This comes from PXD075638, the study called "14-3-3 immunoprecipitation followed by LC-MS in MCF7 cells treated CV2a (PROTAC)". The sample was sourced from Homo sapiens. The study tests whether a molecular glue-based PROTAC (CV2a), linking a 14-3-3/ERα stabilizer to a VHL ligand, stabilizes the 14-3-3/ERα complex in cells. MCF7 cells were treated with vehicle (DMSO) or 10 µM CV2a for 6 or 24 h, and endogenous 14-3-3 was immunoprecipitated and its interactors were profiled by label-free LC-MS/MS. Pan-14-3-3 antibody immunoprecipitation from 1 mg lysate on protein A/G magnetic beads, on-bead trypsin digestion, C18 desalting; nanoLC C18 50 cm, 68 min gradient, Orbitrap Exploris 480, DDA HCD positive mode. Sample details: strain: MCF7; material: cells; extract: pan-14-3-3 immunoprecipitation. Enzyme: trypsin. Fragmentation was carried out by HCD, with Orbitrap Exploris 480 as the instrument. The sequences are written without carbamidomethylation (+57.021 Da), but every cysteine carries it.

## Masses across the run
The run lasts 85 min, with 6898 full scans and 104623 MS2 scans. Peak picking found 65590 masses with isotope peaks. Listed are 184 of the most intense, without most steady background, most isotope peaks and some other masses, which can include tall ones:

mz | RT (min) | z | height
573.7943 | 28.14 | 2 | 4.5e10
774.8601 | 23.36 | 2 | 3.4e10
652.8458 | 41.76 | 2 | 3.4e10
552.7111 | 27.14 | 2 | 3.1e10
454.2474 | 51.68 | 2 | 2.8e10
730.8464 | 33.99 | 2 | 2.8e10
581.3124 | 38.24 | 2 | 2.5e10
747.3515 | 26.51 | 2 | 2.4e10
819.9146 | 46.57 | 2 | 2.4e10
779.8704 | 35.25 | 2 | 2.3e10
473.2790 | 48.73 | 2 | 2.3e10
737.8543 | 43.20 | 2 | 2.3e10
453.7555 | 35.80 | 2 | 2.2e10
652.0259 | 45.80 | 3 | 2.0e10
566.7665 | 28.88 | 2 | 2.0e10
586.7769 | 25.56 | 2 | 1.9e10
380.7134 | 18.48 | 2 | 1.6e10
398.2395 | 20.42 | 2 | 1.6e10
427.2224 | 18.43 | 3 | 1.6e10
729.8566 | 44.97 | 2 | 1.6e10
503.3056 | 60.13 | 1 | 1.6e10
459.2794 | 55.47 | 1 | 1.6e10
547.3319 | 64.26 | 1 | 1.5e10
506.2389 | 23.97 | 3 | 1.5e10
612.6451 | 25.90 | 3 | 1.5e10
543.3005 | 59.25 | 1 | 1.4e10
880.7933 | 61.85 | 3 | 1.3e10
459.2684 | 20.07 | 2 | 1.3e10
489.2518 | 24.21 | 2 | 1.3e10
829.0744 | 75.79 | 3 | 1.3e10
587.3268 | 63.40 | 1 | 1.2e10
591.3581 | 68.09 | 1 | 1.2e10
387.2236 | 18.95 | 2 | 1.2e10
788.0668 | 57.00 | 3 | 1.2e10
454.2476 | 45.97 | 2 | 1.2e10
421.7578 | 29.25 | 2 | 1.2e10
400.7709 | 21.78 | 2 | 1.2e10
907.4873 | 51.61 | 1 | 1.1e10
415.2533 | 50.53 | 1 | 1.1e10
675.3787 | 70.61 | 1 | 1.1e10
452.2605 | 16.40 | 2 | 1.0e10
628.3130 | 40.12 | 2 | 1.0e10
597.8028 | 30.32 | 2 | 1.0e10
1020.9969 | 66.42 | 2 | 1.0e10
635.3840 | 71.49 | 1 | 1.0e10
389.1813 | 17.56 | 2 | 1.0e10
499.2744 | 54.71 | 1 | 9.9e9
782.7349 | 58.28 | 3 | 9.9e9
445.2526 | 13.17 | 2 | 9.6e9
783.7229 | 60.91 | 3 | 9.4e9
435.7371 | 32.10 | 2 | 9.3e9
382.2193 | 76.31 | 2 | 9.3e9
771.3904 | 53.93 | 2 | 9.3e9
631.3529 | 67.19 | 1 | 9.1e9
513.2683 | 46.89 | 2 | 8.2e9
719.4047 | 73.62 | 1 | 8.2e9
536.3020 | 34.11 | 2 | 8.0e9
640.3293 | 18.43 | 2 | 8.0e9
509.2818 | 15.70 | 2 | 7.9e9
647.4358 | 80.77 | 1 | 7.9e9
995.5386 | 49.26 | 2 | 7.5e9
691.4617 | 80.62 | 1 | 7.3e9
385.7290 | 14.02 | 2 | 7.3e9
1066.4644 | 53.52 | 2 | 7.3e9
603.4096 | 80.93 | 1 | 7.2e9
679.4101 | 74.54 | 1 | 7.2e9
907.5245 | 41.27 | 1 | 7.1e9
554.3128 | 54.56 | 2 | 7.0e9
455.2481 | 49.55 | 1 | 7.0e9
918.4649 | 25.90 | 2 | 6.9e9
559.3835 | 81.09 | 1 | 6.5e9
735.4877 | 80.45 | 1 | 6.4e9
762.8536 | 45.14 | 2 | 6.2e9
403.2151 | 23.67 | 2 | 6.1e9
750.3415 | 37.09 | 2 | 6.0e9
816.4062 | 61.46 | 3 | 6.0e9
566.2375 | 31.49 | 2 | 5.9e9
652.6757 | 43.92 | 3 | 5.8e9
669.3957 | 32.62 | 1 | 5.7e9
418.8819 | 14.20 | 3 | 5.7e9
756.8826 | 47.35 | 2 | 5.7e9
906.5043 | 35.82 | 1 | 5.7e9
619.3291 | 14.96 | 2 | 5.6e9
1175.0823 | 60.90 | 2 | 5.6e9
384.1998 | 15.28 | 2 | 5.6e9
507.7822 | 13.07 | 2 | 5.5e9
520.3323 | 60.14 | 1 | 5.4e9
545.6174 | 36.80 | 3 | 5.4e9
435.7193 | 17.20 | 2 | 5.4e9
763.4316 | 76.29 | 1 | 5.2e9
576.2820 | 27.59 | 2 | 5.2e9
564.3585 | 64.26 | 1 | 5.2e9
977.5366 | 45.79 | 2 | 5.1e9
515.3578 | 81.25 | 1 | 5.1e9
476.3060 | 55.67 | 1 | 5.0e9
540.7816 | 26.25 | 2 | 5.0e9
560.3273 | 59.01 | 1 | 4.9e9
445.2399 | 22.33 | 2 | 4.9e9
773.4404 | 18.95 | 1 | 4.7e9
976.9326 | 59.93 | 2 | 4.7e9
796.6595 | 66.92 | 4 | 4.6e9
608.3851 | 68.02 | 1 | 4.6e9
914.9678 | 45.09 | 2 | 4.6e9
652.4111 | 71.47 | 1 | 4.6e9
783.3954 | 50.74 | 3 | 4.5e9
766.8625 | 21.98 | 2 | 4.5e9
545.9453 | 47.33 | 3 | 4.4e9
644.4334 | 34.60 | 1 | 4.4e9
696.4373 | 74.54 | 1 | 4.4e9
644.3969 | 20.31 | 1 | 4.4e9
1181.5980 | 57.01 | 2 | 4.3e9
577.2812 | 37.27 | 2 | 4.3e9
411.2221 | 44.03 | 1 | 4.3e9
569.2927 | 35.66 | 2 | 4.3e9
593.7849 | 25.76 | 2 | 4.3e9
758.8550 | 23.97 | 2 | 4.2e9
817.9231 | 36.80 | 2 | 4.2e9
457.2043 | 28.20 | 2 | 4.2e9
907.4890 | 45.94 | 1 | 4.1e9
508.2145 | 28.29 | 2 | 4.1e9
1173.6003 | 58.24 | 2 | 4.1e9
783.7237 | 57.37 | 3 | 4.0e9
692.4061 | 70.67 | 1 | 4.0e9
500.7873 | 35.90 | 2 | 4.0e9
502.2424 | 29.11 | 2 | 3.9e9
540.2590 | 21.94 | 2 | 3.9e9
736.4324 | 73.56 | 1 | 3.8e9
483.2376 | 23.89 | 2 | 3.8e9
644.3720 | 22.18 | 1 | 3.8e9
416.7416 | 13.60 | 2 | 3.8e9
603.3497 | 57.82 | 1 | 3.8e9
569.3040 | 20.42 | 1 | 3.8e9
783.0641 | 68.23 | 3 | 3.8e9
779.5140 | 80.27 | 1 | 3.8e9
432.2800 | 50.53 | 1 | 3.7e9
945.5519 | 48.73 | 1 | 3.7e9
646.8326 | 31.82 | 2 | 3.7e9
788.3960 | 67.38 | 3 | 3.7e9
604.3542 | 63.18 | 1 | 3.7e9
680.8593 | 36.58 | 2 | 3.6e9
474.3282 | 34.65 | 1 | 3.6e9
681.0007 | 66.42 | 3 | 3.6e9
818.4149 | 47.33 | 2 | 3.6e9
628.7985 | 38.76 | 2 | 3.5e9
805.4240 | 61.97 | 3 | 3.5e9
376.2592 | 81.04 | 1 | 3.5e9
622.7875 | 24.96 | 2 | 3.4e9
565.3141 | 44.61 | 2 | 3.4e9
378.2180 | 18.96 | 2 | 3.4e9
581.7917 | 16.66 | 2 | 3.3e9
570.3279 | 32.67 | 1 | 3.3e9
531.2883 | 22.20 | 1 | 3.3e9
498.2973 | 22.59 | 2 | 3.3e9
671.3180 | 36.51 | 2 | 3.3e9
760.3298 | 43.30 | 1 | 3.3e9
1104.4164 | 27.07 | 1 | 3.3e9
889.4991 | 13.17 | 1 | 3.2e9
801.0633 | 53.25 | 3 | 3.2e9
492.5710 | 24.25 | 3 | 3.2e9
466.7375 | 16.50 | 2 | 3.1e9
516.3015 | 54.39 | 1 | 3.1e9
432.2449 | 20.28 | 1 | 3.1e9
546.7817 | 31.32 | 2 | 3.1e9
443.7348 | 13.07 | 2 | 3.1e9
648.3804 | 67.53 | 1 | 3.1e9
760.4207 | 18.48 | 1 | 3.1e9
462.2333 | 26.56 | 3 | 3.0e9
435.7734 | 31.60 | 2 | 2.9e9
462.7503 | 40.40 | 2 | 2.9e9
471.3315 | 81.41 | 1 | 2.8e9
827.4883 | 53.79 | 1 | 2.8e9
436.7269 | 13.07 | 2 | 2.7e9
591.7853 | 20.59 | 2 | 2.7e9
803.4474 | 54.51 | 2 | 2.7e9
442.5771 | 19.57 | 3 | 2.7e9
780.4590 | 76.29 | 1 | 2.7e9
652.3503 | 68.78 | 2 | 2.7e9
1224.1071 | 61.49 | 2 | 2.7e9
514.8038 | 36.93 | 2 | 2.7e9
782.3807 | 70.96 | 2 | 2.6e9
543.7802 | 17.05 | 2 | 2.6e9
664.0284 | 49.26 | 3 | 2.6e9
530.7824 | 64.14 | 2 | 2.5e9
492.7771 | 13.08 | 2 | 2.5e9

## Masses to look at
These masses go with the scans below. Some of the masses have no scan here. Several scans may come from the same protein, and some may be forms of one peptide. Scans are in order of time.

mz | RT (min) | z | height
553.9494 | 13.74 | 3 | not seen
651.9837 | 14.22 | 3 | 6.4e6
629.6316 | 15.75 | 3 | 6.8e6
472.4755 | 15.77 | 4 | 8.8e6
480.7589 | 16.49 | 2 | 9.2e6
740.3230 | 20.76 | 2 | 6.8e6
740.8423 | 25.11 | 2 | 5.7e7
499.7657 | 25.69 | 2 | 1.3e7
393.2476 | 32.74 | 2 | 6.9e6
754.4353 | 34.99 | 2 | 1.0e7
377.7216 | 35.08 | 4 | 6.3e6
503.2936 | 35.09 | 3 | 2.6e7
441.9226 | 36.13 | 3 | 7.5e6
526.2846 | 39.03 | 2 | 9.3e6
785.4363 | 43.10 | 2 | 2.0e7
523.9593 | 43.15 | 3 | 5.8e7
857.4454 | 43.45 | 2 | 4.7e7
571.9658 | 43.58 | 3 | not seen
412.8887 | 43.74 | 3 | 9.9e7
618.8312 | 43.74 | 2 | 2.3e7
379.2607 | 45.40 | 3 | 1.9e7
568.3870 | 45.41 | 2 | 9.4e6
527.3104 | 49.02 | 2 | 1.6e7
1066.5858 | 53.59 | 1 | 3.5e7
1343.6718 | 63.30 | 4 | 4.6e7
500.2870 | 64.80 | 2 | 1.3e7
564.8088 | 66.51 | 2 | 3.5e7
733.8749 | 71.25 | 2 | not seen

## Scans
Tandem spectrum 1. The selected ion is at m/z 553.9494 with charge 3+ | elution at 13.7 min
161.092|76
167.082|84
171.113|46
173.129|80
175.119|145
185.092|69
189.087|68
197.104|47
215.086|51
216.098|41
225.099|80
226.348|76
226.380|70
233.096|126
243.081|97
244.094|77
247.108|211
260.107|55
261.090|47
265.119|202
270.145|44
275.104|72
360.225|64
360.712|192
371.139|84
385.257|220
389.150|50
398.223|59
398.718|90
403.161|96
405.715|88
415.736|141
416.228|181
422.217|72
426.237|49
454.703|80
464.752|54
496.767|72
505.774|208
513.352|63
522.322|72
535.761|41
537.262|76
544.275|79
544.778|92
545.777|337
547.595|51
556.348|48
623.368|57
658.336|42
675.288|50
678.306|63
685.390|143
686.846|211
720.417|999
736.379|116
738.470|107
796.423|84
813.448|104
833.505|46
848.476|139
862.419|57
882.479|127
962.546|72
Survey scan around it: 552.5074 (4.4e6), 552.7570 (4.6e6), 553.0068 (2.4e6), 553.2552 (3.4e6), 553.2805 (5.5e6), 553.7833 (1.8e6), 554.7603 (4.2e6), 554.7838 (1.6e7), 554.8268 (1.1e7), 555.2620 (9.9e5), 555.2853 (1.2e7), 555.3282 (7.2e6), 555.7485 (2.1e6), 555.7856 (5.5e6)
Match: STVGSSDNSSPQPLKR, 90%
Peak assignments: 161.092 is a2; 175.119 is y1; 189.087 is b2; 270.145 is b3-H2O; 513.352 is y4; 658.336 is y12++; 686.846 is y13++; 736.379 is y14++; 738.470 is y6

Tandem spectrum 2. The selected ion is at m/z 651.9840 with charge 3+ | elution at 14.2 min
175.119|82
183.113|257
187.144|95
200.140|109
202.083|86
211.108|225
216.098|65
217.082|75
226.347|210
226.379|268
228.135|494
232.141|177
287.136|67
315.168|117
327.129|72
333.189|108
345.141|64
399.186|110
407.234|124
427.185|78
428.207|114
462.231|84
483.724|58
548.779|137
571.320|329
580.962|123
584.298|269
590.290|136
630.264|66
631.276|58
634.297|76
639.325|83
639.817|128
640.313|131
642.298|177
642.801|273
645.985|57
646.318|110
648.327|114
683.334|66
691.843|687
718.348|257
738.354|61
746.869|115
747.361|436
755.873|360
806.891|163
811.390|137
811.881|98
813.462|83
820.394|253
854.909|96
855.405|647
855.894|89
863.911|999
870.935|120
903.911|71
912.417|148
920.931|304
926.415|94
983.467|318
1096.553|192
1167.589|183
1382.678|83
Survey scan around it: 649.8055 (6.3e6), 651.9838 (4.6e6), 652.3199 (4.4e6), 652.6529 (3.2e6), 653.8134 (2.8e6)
Match: LNSEQSQALQHQQETGR, 99%
Peak assignments: 175.119 is y1; 200.140 is a2; 202.083 is internal NS; 211.108 is b2-NH3; 216.098 is internal QS; 217.082 is internal SE; 228.135 is b2; 232.141 is y2; 287.136 is y5-NH3++; 315.168 is b3; 327.129 is internal SEQ-H2O; 333.189 is y3; 345.141 is internal SEQ; 427.185 is b4-NH3; 428.207 is y7++; 462.231 is y4; 483.724 is y8-NH3++; 548.779 is y9++; 584.298 is y10++; 590.290 is y5; 639.325 is y11-H2O++; 639.817 is y11-NH3++; 645.985 is parent-H2O+++; 646.318 is parent-H2O+++ iso1; 648.327 is y11++; 683.334 is y12-NH3++; 691.843 is y12++; 718.348 is y6; 738.354 is b13-NH3++; 746.869 is b13++; 747.361 is y13-NH3++; 755.873 is y13++; 811.390 is b14++; 811.881 is y14-NH3++; 820.394 is y14++; 854.909 is y15-H2O++; 855.405 is y7; 863.911 is y15++; 912.417 is y16-NH3++; 920.931 is y16++; 983.467 is y8; 1096.553 is y9; 1167.589 is y10; 1382.678 is y12

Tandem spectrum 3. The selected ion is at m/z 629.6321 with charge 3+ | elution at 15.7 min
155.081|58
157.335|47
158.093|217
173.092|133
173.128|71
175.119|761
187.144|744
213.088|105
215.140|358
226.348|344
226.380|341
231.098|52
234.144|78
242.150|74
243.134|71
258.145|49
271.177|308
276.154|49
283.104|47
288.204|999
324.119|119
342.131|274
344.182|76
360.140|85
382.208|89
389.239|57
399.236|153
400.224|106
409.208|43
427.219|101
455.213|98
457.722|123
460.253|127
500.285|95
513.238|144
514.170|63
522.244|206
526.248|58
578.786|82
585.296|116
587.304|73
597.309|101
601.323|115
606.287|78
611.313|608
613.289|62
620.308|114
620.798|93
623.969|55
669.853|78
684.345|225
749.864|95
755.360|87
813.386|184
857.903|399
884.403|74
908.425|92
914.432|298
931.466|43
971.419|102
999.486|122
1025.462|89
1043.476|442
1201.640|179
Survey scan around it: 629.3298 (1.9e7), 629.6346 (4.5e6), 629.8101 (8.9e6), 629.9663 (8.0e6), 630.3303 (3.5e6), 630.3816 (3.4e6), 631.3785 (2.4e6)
Match: ATSECHPEELKETVEK, 90%
Peak assignments: 155.081 is b2-H2O; 173.092 is b2; 258.145 is y2-H2O; 276.154 is y2; 587.304 is y5-H2O; 601.323 is y10++; 669.853 is y11++; 749.864 is y12++; 857.903 is y14++; 908.425 is y15++; 1201.640 is y10

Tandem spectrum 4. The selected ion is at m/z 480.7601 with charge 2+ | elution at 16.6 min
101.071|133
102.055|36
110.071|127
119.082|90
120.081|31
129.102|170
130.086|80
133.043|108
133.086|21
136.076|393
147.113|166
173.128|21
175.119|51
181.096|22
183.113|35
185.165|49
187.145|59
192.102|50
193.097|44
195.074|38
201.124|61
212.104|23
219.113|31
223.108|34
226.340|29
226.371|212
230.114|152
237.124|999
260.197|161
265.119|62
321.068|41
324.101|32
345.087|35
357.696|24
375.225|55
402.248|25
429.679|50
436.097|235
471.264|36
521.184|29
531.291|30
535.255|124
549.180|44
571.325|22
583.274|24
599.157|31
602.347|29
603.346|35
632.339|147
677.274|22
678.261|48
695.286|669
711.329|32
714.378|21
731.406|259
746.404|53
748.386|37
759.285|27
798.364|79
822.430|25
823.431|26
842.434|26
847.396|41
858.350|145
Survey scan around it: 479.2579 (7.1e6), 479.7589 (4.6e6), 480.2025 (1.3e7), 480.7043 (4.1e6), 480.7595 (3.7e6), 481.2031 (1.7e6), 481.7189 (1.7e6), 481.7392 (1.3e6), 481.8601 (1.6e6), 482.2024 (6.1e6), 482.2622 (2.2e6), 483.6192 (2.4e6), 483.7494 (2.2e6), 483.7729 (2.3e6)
Match: TQVTELNR, 90%
Peak assignments: 101.071 is imm Q; 102.055 is imm E; 175.119 is y1; 212.104 is b2-H2O; 230.114 is b2; 357.696 is y6-NH3++; 402.248 is y3; 531.291 is y4; 632.339 is y5; 714.378 is y6-NH3; 731.406 is y6; 842.434 is y7-NH3
Likely co-fragmented peptide: TYCCDLK, 2+, precursor 480.20. Ions: 147.113 is y1; 260.197 is y2; 265.119 is b2; 375.225 is y3; 535.255 is y4; 695.286 is y5; 858.350 is y6

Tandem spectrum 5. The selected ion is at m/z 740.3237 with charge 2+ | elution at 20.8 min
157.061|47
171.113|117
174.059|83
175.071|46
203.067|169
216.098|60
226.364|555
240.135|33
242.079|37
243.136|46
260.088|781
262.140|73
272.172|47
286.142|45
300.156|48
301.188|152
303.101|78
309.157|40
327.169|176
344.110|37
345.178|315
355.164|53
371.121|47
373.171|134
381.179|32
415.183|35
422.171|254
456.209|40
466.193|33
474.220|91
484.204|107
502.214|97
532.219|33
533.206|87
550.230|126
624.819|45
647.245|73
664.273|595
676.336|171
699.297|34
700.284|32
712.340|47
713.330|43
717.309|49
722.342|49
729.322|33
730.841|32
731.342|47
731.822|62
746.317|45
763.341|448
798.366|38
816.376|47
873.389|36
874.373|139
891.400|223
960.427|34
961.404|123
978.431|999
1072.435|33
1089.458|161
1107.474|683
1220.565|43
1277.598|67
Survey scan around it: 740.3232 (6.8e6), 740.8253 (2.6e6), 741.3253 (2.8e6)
Match: SN(+0.98)GLESQVNQCDK, 98%
Peak assignments: 171.113 is internal GL; 175.071 is a2; 203.067 is b2; 216.098 is internal SQ; 242.079 is b3-H2O; 243.136 is internal LE; 260.088 is b3; 262.140 is y2; 286.142 is internal N(+0.98)GL; 300.156 is internal GLE; 345.178 is a4; 355.164 is b4-H2O; 373.171 is b4; 415.183 is internal N(+0.98)GLE; 422.171 is y3; 474.220 is a5; 484.204 is b5-H2O; 502.214 is b5; 532.219 is y4-H2O; 533.206 is y4-NH3; 550.230 is y4; 647.245 is y5-NH3; 664.273 is y5; 699.297 is b7-H2O; 700.284 is b7-NH3; 717.309 is b7; 746.317 is y6-NH3; 763.341 is y6; 798.366 is b8-H2O; 816.376 is b8; 873.389 is y7-H2O; 874.373 is y7-NH3; 891.400 is y7; 960.427 is y8-H2O; 961.404 is y8-NH3; 978.431 is y8; 1089.458 is y9-H2O; 1107.474 is y9; 1220.565 is y10

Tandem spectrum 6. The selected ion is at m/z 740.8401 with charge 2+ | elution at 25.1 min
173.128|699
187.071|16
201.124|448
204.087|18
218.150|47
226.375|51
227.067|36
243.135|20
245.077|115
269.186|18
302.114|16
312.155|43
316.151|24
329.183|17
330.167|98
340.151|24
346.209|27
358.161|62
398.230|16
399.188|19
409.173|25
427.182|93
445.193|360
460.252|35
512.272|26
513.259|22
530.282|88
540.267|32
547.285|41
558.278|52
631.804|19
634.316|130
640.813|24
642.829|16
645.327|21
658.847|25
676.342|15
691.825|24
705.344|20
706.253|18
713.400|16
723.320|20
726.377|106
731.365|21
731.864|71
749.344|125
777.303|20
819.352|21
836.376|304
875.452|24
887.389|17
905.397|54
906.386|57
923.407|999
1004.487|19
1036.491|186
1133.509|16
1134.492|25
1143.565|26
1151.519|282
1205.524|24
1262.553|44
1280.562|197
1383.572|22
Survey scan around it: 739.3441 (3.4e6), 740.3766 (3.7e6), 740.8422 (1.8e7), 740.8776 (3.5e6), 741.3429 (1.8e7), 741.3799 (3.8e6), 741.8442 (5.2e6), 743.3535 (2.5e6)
Match: SLEDISSDSSNQAK, 99%
Peak assignments: 173.128 is a2; 201.124 is b2; 218.150 is y2; 227.067 is internal ED-H2O; 243.135 is internal LE; 245.077 is internal ED; 312.155 is b3-H2O; 316.151 is internal DIS; 329.183 is y3-NH3; 330.167 is b3; 340.151 is internal LED-H2O; 346.209 is y3; 358.161 is internal LED; 427.182 is b4-H2O; 445.193 is b4; 460.252 is y4; 530.282 is a5; 540.267 is b5-H2O; 547.285 is y5; 558.278 is b5; 634.316 is y6; 749.344 is y7; 819.352 is y8-NH3; 836.376 is y8; 905.397 is y9-H2O; 906.386 is y9-NH3; 923.407 is y9; 1036.491 is y10; 1133.509 is y11-H2O; 1134.492 is y11-NH3; 1151.519 is y11; 1262.553 is y12-H2O; 1280.562 is y12

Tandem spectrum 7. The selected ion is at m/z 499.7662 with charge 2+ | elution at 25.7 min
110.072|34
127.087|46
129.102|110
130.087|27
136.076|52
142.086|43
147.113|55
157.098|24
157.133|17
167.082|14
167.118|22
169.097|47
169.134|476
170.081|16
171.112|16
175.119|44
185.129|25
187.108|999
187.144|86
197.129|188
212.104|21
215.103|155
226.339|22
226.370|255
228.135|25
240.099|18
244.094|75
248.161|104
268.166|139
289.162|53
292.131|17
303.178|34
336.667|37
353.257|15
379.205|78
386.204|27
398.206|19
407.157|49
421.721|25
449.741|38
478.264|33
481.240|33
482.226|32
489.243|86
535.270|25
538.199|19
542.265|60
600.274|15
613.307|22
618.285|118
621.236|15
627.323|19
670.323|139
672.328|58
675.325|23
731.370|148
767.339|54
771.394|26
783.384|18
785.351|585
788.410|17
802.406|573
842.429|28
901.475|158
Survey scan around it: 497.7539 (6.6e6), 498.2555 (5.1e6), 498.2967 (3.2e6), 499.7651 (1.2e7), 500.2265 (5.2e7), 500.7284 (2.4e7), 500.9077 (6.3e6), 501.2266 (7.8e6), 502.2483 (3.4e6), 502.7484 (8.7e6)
Match: PVALEAENR, 99%
Peak assignments: 169.134 is a2; 175.119 is y1; 197.129 is b2; 268.166 is b3; 289.162 is y2; 489.243 is y4; 600.274 is y5-H2O; 618.285 is y5; 731.370 is y6; 802.406 is y7; 901.475 is y8

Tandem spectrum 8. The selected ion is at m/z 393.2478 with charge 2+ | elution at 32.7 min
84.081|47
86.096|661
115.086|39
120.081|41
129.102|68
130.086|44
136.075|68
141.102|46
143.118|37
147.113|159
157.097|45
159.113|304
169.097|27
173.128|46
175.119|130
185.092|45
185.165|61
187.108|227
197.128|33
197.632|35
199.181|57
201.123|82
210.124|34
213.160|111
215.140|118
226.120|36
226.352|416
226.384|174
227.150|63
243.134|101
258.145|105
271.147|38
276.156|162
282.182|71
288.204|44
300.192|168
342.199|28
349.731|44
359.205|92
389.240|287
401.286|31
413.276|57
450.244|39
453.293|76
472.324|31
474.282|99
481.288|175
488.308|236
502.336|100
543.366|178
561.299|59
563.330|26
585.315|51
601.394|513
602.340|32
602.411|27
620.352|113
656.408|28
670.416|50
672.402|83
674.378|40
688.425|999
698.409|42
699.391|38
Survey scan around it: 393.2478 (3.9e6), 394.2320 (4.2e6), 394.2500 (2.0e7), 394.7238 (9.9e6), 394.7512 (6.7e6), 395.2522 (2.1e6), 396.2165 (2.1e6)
Match: LEAAILR, 90% or SPVTLLR, 5%
Peak assignments (first sequence): 86.096 is imm L/I; 175.119 is y1; 215.140 is a2; 243.134 is b2; 288.204 is y2; 401.286 is y3; 472.324 is y4; 543.366 is y5; 672.402 is y6

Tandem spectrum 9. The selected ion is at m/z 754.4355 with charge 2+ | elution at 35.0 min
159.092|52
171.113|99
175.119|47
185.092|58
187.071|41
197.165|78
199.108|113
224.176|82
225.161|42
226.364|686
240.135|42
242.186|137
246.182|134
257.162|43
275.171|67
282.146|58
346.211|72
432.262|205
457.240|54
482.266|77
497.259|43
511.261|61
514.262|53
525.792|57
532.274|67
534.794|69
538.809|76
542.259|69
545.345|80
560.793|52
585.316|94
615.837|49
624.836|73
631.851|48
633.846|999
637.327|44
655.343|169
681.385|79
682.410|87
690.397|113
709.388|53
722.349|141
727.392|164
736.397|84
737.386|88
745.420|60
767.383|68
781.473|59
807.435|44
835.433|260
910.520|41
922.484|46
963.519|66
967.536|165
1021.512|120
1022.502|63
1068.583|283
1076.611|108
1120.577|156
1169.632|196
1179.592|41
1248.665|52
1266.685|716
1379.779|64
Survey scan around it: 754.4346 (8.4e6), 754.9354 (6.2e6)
Match: KLPTTGEVHIWVK, 99%
Peak assignments: 159.092 is imm W; 171.113 is internal PT-CO; 187.071 is internal GE; 199.108 is internal PT; 224.176 is b2-H2O; 225.161 is b2-NH3; 242.186 is b2; 246.182 is y2; 432.262 is y3; 482.266 is b9++; 525.792 is y9-H2O++; 534.794 is y9++; 538.809 is b10++; 545.345 is y4; 585.316 is y10++; 624.836 is y11-H2O++; 631.851 is b11++; 633.846 is y11++; 681.385 is b12++; 682.410 is y5; 690.397 is y12++; 709.388 is b7-H2O; 727.392 is b7; 781.473 is y6; 910.520 is y7; 963.519 is b9; 967.536 is y8; 1068.583 is y9; 1076.611 is b10; 1169.632 is y10; 1248.665 is y11-H2O; 1266.685 is y11; 1379.779 is y12

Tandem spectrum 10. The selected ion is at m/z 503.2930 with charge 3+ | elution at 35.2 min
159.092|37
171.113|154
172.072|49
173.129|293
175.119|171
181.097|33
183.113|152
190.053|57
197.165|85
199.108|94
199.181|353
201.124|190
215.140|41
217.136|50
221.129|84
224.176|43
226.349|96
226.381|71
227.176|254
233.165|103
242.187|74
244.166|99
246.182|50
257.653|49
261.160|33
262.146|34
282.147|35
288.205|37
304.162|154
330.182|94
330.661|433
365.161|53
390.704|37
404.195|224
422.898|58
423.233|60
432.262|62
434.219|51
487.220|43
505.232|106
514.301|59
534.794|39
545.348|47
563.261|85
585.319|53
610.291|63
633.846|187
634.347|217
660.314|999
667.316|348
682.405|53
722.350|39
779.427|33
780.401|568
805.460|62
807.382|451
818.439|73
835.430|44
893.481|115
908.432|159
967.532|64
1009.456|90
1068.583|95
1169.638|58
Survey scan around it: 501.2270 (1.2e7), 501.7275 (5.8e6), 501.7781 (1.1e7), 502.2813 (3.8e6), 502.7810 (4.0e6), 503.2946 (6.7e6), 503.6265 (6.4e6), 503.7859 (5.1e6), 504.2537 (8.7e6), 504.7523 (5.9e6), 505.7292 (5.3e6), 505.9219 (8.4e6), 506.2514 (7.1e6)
Same neutral mass as scan 9, at another charge and at about the same time. Recurring here: that scan's y4, y5, y8, y9, y9++, y10, y10++ and y11++.
Match: KLPTTGEVHIWVK, 90%
Peak assignments: 159.092 is imm W; 224.176 is b2-H2O; 242.187 is b2; 246.182 is y2; 422.898 is y11+++; 423.233 is y11+++ iso1; 432.262 is y3; 534.794 is y9++; 545.348 is y4; 585.319 is y10++; 633.846 is y11++; 634.347 is y11++ iso1; 682.405 is y5; 893.481 is y7-NH3; 967.532 is y8; 1068.583 is y9; 1169.638 is y10
Likely co-fragmented peptide: VTFPECVR, 2+, precursor 504.25. Ions: 175.119 is y1; 201.124 is b2; 434.219 is y3; 563.261 is y4; 660.314 is y5; 807.382 is y6; 908.432 is y7

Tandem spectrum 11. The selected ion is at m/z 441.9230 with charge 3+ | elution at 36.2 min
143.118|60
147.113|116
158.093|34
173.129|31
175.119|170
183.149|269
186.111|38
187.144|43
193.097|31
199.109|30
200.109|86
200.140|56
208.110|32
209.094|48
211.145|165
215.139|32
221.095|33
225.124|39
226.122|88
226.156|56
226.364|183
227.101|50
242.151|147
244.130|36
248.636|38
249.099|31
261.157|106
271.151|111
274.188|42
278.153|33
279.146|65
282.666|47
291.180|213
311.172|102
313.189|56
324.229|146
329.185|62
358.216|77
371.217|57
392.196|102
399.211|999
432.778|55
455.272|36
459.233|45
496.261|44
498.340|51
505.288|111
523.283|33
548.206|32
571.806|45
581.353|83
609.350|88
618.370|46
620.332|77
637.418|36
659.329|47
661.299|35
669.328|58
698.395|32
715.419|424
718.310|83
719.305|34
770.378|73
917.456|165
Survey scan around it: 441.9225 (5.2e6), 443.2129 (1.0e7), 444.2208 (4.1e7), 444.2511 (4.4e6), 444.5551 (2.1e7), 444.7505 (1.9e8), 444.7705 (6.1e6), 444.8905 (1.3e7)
Match: NRQPIPLLMNK, 99%
Peak assignments: 147.113 is y1; 183.149 is internal PI-CO; 200.109 is b3++; 211.145 is internal PI; 244.130 is y2-NH3; 248.636 is b4++; 261.157 is y2; 271.151 is b2; 324.229 is internal IPL; 358.216 is y6++; 371.217 is a3; 392.196 is y3; 399.211 is b3; 455.272 is internal PLLM; 496.261 is b4; 505.288 is y4; 581.353 is a5; 609.350 is b5; 618.370 is y5; 698.395 is y6-NH3; 715.419 is y6

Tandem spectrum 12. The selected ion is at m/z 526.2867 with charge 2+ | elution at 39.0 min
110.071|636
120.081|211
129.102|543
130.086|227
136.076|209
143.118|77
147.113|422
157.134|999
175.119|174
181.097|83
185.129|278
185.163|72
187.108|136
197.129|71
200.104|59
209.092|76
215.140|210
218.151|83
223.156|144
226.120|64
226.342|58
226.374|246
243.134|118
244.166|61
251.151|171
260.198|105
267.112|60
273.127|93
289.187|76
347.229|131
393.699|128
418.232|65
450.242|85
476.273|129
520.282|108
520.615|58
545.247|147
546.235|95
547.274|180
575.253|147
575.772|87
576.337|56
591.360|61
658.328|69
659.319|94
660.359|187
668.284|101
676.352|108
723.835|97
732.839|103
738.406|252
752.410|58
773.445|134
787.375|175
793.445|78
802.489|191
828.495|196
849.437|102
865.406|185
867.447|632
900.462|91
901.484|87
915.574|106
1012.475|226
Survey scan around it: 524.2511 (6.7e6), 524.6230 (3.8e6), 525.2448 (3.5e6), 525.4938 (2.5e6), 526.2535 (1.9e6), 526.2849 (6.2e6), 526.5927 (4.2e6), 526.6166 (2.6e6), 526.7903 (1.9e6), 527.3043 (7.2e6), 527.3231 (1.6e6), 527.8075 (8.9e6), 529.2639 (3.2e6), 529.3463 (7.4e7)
Match: AIEYVESLK, 99%
Peak assignments: 129.102 is y1-H2O; 130.086 is y1-NH3; 136.076 is imm Y; 147.113 is y1; 157.134 is a2; 185.129 is b2; 260.198 is y2; 347.229 is y3; 476.273 is y4; 738.406 is y6; 849.437 is y7-H2O; 867.447 is y7

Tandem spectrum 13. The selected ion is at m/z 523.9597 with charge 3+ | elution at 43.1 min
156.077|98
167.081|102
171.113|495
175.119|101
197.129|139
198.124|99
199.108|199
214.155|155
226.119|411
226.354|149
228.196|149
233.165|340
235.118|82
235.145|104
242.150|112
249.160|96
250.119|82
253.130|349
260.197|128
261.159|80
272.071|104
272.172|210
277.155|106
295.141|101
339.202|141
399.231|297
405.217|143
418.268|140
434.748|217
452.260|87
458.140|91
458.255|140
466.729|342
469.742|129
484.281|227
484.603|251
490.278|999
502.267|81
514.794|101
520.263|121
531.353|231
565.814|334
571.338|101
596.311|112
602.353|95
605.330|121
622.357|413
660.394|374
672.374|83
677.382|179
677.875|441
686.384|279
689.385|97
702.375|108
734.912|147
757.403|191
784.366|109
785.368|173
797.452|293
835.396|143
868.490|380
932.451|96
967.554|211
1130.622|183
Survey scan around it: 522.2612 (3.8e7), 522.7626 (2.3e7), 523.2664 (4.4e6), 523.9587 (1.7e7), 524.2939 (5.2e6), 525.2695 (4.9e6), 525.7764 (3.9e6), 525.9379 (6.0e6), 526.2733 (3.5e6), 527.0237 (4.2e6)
Match: TPQLYVAHEIGTIK, 99%
Peak assignments: 171.113 is a2; 198.124 is internal PQ-CO; 199.108 is b2; 214.155 is internal QL-CO; 226.119 is internal PQ; 242.150 is internal QL; 249.160 is internal LY-CO; 260.197 is y2; 277.155 is internal LY; 339.202 is internal PQL; 399.231 is y7++; 405.217 is internal QLY; 418.268 is y4; 434.748 is y8++; 484.281 is y9++; 490.278 is y13+++; 502.267 is internal PQLY; 520.263 is b9++; 531.353 is y5; 565.814 is y10++; 596.311 is b11-H2O++; 622.357 is y11++; 660.394 is y6; 672.374 is internal PQLYVA; 677.382 is y12-H2O++; 677.875 is y12-NH3++; 686.384 is y12++; 734.912 is y13++; 797.452 is y7; 868.490 is y8; 967.554 is y9; 1130.622 is y10

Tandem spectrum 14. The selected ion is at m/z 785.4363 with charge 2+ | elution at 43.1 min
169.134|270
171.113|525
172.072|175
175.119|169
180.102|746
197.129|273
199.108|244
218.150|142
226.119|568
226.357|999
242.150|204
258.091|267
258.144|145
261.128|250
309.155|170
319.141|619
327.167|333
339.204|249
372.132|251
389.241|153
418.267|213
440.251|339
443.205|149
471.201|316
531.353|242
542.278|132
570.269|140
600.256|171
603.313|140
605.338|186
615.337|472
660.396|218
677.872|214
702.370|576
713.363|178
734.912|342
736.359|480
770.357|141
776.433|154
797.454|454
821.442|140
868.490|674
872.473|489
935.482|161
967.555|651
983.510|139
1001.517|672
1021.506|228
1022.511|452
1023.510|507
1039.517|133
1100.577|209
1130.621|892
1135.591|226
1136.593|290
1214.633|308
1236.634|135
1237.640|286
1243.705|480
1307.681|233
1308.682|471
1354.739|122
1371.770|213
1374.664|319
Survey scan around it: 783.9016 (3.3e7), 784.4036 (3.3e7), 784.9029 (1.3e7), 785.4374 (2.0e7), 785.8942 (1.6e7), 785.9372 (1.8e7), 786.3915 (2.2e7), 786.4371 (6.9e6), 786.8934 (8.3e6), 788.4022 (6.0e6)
Same neutral mass as scan 13, in a different charge state and at about the same time. Shared peaks include scan 13's y4, y5, y6, y7, y8, y9, y10 and y13++.
Match: TPQLYVAHEIGTIK, 99%
Peak assignments: 171.113 is a2; 199.108 is b2; 226.119 is internal PQ; 242.150 is internal QL; 309.155 is b3-H2O; 327.167 is b3; 339.204 is internal PQL; 418.267 is y4; 440.251 is b4; 531.353 is y5; 603.313 is b5; 660.396 is y6; 677.872 is y12-NH3++; 734.912 is y13++; 776.433 is parent-H2O++; 797.454 is y7; 868.490 is y8; 967.555 is y9; 1021.506 is b9-H2O; 1039.517 is b9; 1130.621 is y10; 1135.591 is b10-NH3; 1136.593 is b10-NH3 iso1; 1243.705 is y11; 1354.739 is y12-NH3; 1371.770 is y12

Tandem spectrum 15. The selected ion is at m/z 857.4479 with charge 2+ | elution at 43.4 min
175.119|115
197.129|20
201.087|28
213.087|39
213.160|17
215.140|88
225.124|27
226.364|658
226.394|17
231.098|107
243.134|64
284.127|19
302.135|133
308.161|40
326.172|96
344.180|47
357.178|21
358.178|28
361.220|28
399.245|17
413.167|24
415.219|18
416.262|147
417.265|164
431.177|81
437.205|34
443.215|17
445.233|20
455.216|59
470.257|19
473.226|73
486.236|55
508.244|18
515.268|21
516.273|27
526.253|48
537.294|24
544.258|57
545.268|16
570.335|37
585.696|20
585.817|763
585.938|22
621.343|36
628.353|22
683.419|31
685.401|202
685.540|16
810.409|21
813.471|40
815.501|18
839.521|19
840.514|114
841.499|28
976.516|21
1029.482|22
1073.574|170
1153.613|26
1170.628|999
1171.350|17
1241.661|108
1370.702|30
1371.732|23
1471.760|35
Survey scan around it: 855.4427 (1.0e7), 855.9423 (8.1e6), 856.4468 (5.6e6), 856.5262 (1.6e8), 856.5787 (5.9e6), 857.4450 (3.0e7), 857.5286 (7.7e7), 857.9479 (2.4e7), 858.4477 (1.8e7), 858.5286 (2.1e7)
Match: EITEAPPYQPQVSVR, 99%
Peak assignments: 175.119 is y1; 201.087 is internal EA; 213.087 is internal TE-H2O; 215.140 is a2; 225.124 is b2-H2O; 231.098 is internal TE; 243.134 is b2; 284.127 is internal TEA-H2O; 302.135 is internal TEA; 326.172 is b3-H2O; 344.180 is b3; 358.178 is internal PPY; 361.220 is y3; 415.219 is internal ITEA; 445.233 is a4; 455.216 is b4-H2O; 473.226 is b4; 486.236 is internal PPYQ; 526.253 is b5-H2O; 537.294 is y9++; 544.258 is b5; 570.335 is y5-H2O; 585.817 is y10++; 621.343 is y11++; 685.401 is y6; 813.471 is y7; 976.516 is y8; 1029.482 is b9; 1073.574 is y9; 1153.613 is y10-NH3; 1170.628 is y10; 1241.661 is y11; 1370.702 is y12; 1471.760 is y13

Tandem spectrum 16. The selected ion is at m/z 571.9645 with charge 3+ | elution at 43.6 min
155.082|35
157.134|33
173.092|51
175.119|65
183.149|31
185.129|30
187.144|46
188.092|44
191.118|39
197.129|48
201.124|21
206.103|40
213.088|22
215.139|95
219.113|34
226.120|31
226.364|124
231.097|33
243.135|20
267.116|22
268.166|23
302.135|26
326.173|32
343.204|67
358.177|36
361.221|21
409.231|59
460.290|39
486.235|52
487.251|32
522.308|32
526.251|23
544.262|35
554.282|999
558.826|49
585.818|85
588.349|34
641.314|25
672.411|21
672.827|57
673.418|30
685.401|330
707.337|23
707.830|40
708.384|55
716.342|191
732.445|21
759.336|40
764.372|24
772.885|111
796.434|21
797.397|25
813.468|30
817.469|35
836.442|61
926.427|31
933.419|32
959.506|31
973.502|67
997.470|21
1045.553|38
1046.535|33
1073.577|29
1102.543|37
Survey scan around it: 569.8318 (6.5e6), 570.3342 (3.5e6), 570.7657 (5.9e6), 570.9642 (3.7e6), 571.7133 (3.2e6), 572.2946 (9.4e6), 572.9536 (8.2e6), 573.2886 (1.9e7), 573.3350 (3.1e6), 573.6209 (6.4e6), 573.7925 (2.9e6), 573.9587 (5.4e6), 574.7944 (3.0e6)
The same neutral mass as scan 15, in a different charge state and at about the same time. Shared peaks include scan 15's b2, b5, y1, y3, y6, y7, y9 and y10++.
Match: EITEAPPYQPQVSVR, 99%
Peak assignments: 175.119 is y1; 215.139 is a2; 243.135 is b2; 302.135 is internal TEA; 326.173 is b3-H2O; 343.204 is y6++; 358.177 is internal PPY; 361.221 is y3; 460.290 is y4; 486.235 is internal PPYQ; 526.251 is b5-H2O; 544.262 is b5; 585.818 is y10++; 588.349 is y5; 641.314 is b6; 685.401 is y6; 796.434 is y7-NH3; 813.468 is y7; 959.506 is y8-NH3; 1073.577 is y9
Likely co-fragmented peptide: ATLSNQEHQWLFSR, 3+, precursor 572.95. Ions: 173.092 is b2; 487.251 is b5; 522.308 is y4; 708.384 is y5; 836.442 is y6; 973.502 is y7; 1102.543 is y8

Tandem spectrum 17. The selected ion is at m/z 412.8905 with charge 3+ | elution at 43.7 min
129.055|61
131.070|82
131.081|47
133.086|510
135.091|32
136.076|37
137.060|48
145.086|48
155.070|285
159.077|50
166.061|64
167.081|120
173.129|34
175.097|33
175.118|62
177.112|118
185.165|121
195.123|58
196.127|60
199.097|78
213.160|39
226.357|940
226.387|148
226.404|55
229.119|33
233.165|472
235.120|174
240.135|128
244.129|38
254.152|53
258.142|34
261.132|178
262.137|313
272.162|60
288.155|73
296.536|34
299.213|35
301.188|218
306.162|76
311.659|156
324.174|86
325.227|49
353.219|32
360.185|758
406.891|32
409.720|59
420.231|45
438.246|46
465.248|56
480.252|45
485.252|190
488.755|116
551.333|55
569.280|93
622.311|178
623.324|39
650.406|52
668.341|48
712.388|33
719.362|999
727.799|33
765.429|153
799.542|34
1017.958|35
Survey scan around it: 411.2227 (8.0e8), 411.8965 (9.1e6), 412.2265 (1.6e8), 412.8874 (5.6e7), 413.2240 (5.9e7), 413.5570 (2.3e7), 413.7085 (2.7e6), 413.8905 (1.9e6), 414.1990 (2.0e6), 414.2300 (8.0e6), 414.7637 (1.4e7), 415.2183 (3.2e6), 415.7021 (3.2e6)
Match: FLGTVPHFYR, 99%
Peak assignments: 136.076 is imm Y; 175.118 is y1; 233.165 is a2; 254.152 is internal LGT-H2O; 272.162 is internal LGT; 311.659 is y4++; 360.185 is y5++; 409.720 is y6++; 485.252 is y3; 488.755 is y8++; 622.311 is y4; 719.362 is y5
Likely co-fragmented peptide: QMVIDVLHPGK, 3+, precursor 412.90. Ions: 301.188 is y3; 438.246 is y4; 551.333 is y5; 765.429 is y7

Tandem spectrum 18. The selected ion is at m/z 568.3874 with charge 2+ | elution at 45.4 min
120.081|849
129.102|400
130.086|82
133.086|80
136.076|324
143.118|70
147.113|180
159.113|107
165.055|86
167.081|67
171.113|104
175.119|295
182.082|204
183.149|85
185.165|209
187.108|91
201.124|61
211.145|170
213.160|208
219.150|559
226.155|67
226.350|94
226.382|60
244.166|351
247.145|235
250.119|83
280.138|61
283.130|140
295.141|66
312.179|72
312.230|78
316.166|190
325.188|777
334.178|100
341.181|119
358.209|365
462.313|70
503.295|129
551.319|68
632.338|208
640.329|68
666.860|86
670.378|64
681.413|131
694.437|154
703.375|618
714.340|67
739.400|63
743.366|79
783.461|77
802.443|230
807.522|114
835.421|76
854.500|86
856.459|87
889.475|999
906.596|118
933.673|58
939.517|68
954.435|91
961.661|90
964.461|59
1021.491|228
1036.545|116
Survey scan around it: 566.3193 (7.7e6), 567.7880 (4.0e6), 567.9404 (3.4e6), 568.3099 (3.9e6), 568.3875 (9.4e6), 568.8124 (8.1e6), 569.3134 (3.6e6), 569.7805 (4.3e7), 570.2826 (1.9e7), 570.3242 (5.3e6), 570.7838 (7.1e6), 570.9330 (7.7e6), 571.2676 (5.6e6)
Match: LVVLGIRPIR, 90%
Peak assignments: 175.119 is y1; 185.165 is a2; 213.160 is b2; 312.230 is b3; 462.313 is y8++; 694.437 is y6-NH3; 807.522 is y7-NH3; 906.596 is y8-NH3; 961.661 is b9

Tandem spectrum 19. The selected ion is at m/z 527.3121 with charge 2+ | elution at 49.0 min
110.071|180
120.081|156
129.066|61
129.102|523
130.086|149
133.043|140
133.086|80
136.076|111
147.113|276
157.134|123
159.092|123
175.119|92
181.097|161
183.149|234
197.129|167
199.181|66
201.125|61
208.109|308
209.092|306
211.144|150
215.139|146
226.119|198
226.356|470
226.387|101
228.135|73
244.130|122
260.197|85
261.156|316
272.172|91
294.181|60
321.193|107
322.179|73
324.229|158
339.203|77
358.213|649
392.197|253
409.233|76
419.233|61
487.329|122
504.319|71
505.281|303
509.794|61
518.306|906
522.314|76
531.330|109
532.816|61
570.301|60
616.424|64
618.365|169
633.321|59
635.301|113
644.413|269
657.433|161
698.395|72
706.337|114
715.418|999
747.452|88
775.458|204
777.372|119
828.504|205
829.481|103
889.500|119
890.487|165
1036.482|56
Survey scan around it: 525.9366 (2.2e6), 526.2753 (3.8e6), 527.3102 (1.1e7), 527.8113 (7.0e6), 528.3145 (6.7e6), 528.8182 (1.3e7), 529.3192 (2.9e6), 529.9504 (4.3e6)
Compared with scan 11, the neutral mass is about 270.14 Da lighter. Shared peaks include scan 11's y1, y2, y3, y4, y5, y6 and y6++. Moved by the same mass: scan 11's b4 to 226.119 (b2 here), b5 to 339.203 (b3 here).
Match: QPIPLLMNK, 99%
Peak assignments: 129.102 is y1-H2O; 130.086 is y1-NH3; 147.113 is y1; 183.149 is internal PI-CO; 208.109 is b2-H2O; 209.092 is b2-NH3; 211.144 is internal PI; 226.119 is b2; 244.130 is y2-NH3; 261.156 is y2; 321.193 is b3-H2O; 322.179 is b3-NH3; 324.229 is internal IPL; 339.203 is b3; 358.213 is y6++; 392.197 is y3; 419.233 is b4-NH3; 505.281 is y4; 518.306 is parent-H2O++; 531.330 is b5-H2O; 618.365 is y5; 644.413 is b6-H2O; 698.395 is y6-NH3; 715.418 is y6; 775.458 is b7-H2O; 828.504 is y7; 889.500 is b8-H2O; 890.487 is b8-NH3

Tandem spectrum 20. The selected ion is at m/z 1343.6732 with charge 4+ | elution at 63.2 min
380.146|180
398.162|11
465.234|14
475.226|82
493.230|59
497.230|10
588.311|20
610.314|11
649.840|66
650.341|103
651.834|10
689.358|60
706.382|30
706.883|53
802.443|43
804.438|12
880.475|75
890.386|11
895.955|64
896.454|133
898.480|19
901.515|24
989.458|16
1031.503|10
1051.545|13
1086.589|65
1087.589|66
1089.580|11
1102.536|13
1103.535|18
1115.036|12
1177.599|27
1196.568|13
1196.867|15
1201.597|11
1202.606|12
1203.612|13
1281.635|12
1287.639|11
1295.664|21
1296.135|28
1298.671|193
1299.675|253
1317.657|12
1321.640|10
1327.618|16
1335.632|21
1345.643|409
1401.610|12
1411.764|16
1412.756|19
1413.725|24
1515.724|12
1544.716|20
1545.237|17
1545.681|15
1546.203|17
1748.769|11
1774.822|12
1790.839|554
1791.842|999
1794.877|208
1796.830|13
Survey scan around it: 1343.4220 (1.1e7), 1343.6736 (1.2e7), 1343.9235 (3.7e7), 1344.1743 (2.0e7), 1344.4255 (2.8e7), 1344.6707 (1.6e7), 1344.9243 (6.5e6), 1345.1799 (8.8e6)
Match: unidentified

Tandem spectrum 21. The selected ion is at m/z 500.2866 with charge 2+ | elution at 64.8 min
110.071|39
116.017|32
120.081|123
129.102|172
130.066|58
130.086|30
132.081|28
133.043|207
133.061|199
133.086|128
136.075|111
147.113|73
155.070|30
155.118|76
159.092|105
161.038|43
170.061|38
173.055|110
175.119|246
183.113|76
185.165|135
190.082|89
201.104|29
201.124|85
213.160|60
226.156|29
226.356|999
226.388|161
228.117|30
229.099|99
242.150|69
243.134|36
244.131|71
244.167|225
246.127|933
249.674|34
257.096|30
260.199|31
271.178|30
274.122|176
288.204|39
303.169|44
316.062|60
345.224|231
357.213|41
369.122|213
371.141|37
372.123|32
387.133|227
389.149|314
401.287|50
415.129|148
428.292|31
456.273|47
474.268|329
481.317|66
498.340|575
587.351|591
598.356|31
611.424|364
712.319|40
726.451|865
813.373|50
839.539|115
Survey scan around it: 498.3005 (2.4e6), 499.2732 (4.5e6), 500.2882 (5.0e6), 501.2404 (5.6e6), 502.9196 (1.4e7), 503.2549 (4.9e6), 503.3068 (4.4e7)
Match: CLDLPLLR, 99%
Peak assignments: 133.043 is a1; 175.119 is y1; 246.127 is a2; 249.674 is y4++; 271.178 is y2-NH3; 274.122 is b2; 288.204 is y2; 371.141 is b3-H2O; 389.149 is b3; 401.287 is y3; 481.317 is y4-NH3; 498.340 is y4; 611.424 is y5; 726.451 is y6; 839.539 is y7

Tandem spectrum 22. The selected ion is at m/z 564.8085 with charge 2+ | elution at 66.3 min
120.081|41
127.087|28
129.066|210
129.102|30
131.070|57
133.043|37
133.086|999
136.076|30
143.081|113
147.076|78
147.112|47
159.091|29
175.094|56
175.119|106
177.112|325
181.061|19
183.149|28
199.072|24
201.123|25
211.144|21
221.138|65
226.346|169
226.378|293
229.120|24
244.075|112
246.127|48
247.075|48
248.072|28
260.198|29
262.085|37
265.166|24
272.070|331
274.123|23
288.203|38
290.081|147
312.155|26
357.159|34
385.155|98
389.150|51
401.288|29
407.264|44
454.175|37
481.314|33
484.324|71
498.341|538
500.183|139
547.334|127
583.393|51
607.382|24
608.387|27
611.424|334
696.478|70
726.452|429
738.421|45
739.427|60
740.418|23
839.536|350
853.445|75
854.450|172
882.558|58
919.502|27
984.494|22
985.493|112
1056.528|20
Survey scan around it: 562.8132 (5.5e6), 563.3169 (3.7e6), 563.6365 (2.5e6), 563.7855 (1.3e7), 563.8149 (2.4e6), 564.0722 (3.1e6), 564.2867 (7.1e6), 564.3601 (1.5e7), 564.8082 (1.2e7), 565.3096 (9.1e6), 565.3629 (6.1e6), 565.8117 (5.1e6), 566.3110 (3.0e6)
Against scan 21, this peptide measures about 129.04 Da heavier. Shared peaks include that scan's y1, y2, y3, y4, y5, y6 and y7.
Match: ECLDLPLLR, 99%
Peak assignments: 133.043 is imm C(cam); 175.119 is y1; 262.085 is a2; 272.070 is b2-H2O; 288.203 is y2; 290.081 is b2; 385.155 is b3-H2O; 401.288 is y3; 481.314 is y4-NH3; 498.341 is y4; 500.183 is b4-H2O; 611.424 is y5; 726.452 is y6; 839.536 is y7
Likely co-fragmented peptide: AAMDMTVFLK, 2+, precursor 563.79. Ions: 143.081 is b2; 147.112 is y1; 260.198 is y2; 274.123 is b3; 389.150 is b4; 407.264 is y3; 607.382 is y5; 738.421 is y6; 853.445 is y7; 984.494 is y8

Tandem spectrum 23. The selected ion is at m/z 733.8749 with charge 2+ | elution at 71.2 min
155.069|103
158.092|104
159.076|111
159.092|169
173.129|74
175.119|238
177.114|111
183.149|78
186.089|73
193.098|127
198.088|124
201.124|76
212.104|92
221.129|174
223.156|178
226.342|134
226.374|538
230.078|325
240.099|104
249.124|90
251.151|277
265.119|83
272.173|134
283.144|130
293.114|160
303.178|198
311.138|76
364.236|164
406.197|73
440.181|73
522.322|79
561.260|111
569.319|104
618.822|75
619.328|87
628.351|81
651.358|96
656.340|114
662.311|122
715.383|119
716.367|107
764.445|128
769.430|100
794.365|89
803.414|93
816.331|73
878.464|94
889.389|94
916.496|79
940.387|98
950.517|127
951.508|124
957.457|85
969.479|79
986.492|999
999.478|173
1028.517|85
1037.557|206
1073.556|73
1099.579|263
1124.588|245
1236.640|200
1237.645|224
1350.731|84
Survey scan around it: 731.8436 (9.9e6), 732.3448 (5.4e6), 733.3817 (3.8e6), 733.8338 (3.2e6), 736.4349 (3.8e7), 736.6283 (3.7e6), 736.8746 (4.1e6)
Match: DNLSSWLEHLPR, 99%
Peak assignments: 158.092 is y1-NH3; 159.092 is imm W; 175.119 is y1; 230.078 is b2; 272.173 is y2; 522.322 is y4; 619.328 is y10++; 651.358 is y5; 764.445 is y6; 950.517 is y7; 1037.557 is y8; 1124.588 is y9

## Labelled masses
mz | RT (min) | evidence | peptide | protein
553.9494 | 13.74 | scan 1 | STVGSSDNSSPQPLKR | DCDC2
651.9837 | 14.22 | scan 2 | LNSEQSQALQHQQETGR | EVPL
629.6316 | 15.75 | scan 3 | ATSECHPEELKETVEK | SYTL2 (or a close relative)
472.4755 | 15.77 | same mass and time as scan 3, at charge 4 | ATSECHPEELKETVEK | SYTL2 (or a close relative)
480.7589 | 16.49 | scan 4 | TQVTELNR | EVPL
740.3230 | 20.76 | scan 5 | SN(+0.98)GLESQVNQCDK | SYTL2 (or a close relative)
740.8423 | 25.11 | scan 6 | SLEDISSDSSNQAK | SYTL2 (or a close relative)
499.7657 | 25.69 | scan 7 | PVALEAENR | SYTL2 (or a close relative)
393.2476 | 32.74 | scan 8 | LEAAILR | EVPL
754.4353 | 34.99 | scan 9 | KLPTTGEVHIWVK | SYTL2 (or a close relative)
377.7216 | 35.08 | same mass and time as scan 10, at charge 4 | KLPTTGEVHIWVK | SYTL2 (or a close relative)
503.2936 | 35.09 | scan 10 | KLPTTGEVHIWVK | SYTL2 (or a close relative)
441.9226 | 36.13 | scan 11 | NRQPIPLLMNK | SYTL2 (or a close relative)
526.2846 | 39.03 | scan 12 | AIEYVESLK | SYTL2 (or a close relative)
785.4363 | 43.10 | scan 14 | TPQLYVAHEIGTIK | SYTL2 (or a close relative)
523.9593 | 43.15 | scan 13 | TPQLYVAHEIGTIK | SYTL2 (or a close relative)
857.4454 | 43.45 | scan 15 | EITEAPPYQPQVSVR | SYTL2 (or a close relative)
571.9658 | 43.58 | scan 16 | EITEAPPYQPQVSVR | SYTL2 (or a close relative)
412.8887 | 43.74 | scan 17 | FLGTVPHFYR | SYTL2 (or a close relative)
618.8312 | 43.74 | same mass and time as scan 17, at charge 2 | FLGTVPHFYR | SYTL2 (or a close relative)
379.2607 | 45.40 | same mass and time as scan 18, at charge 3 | LVVLGIRPIR | UPF1
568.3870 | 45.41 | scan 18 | LVVLGIRPIR | UPF1
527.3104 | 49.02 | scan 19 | QPIPLLMNK | SYTL2 (or a close relative)
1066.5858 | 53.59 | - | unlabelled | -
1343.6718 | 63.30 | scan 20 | unlabelled | -
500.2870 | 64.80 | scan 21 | CLDLPLLR | SYTL2 (or a close relative)
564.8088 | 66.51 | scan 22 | ECLDLPLLR | SYTL2 (or a close relative)
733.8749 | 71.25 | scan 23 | DNLSSWLEHLPR | EVPL

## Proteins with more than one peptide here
- Scans 2, 4, 8 and 23: 4 peptides of Envoplakin (EVPL, Q92817). These scans cover residues 69-85, 760-771, 1490-1497 and 1641-1647 of its 2033 residues.
- Scans 3, 5, 6, 7, 9, 10, 11, 12, 13, 14, 15, 16, 17, 19, 21 and 22: 13 peptides of Isoform 5 of Synaptotagmin-like protein 2 (SYTL2, Q9HCH5-7). These scans cover residues 571-586, 607-621, 637-646, 658-670, 697-710, 748-758, 833-846, 957-965, 1083-1091 and 1109-1130 of its 1256 residues. Each could also come from a close relative.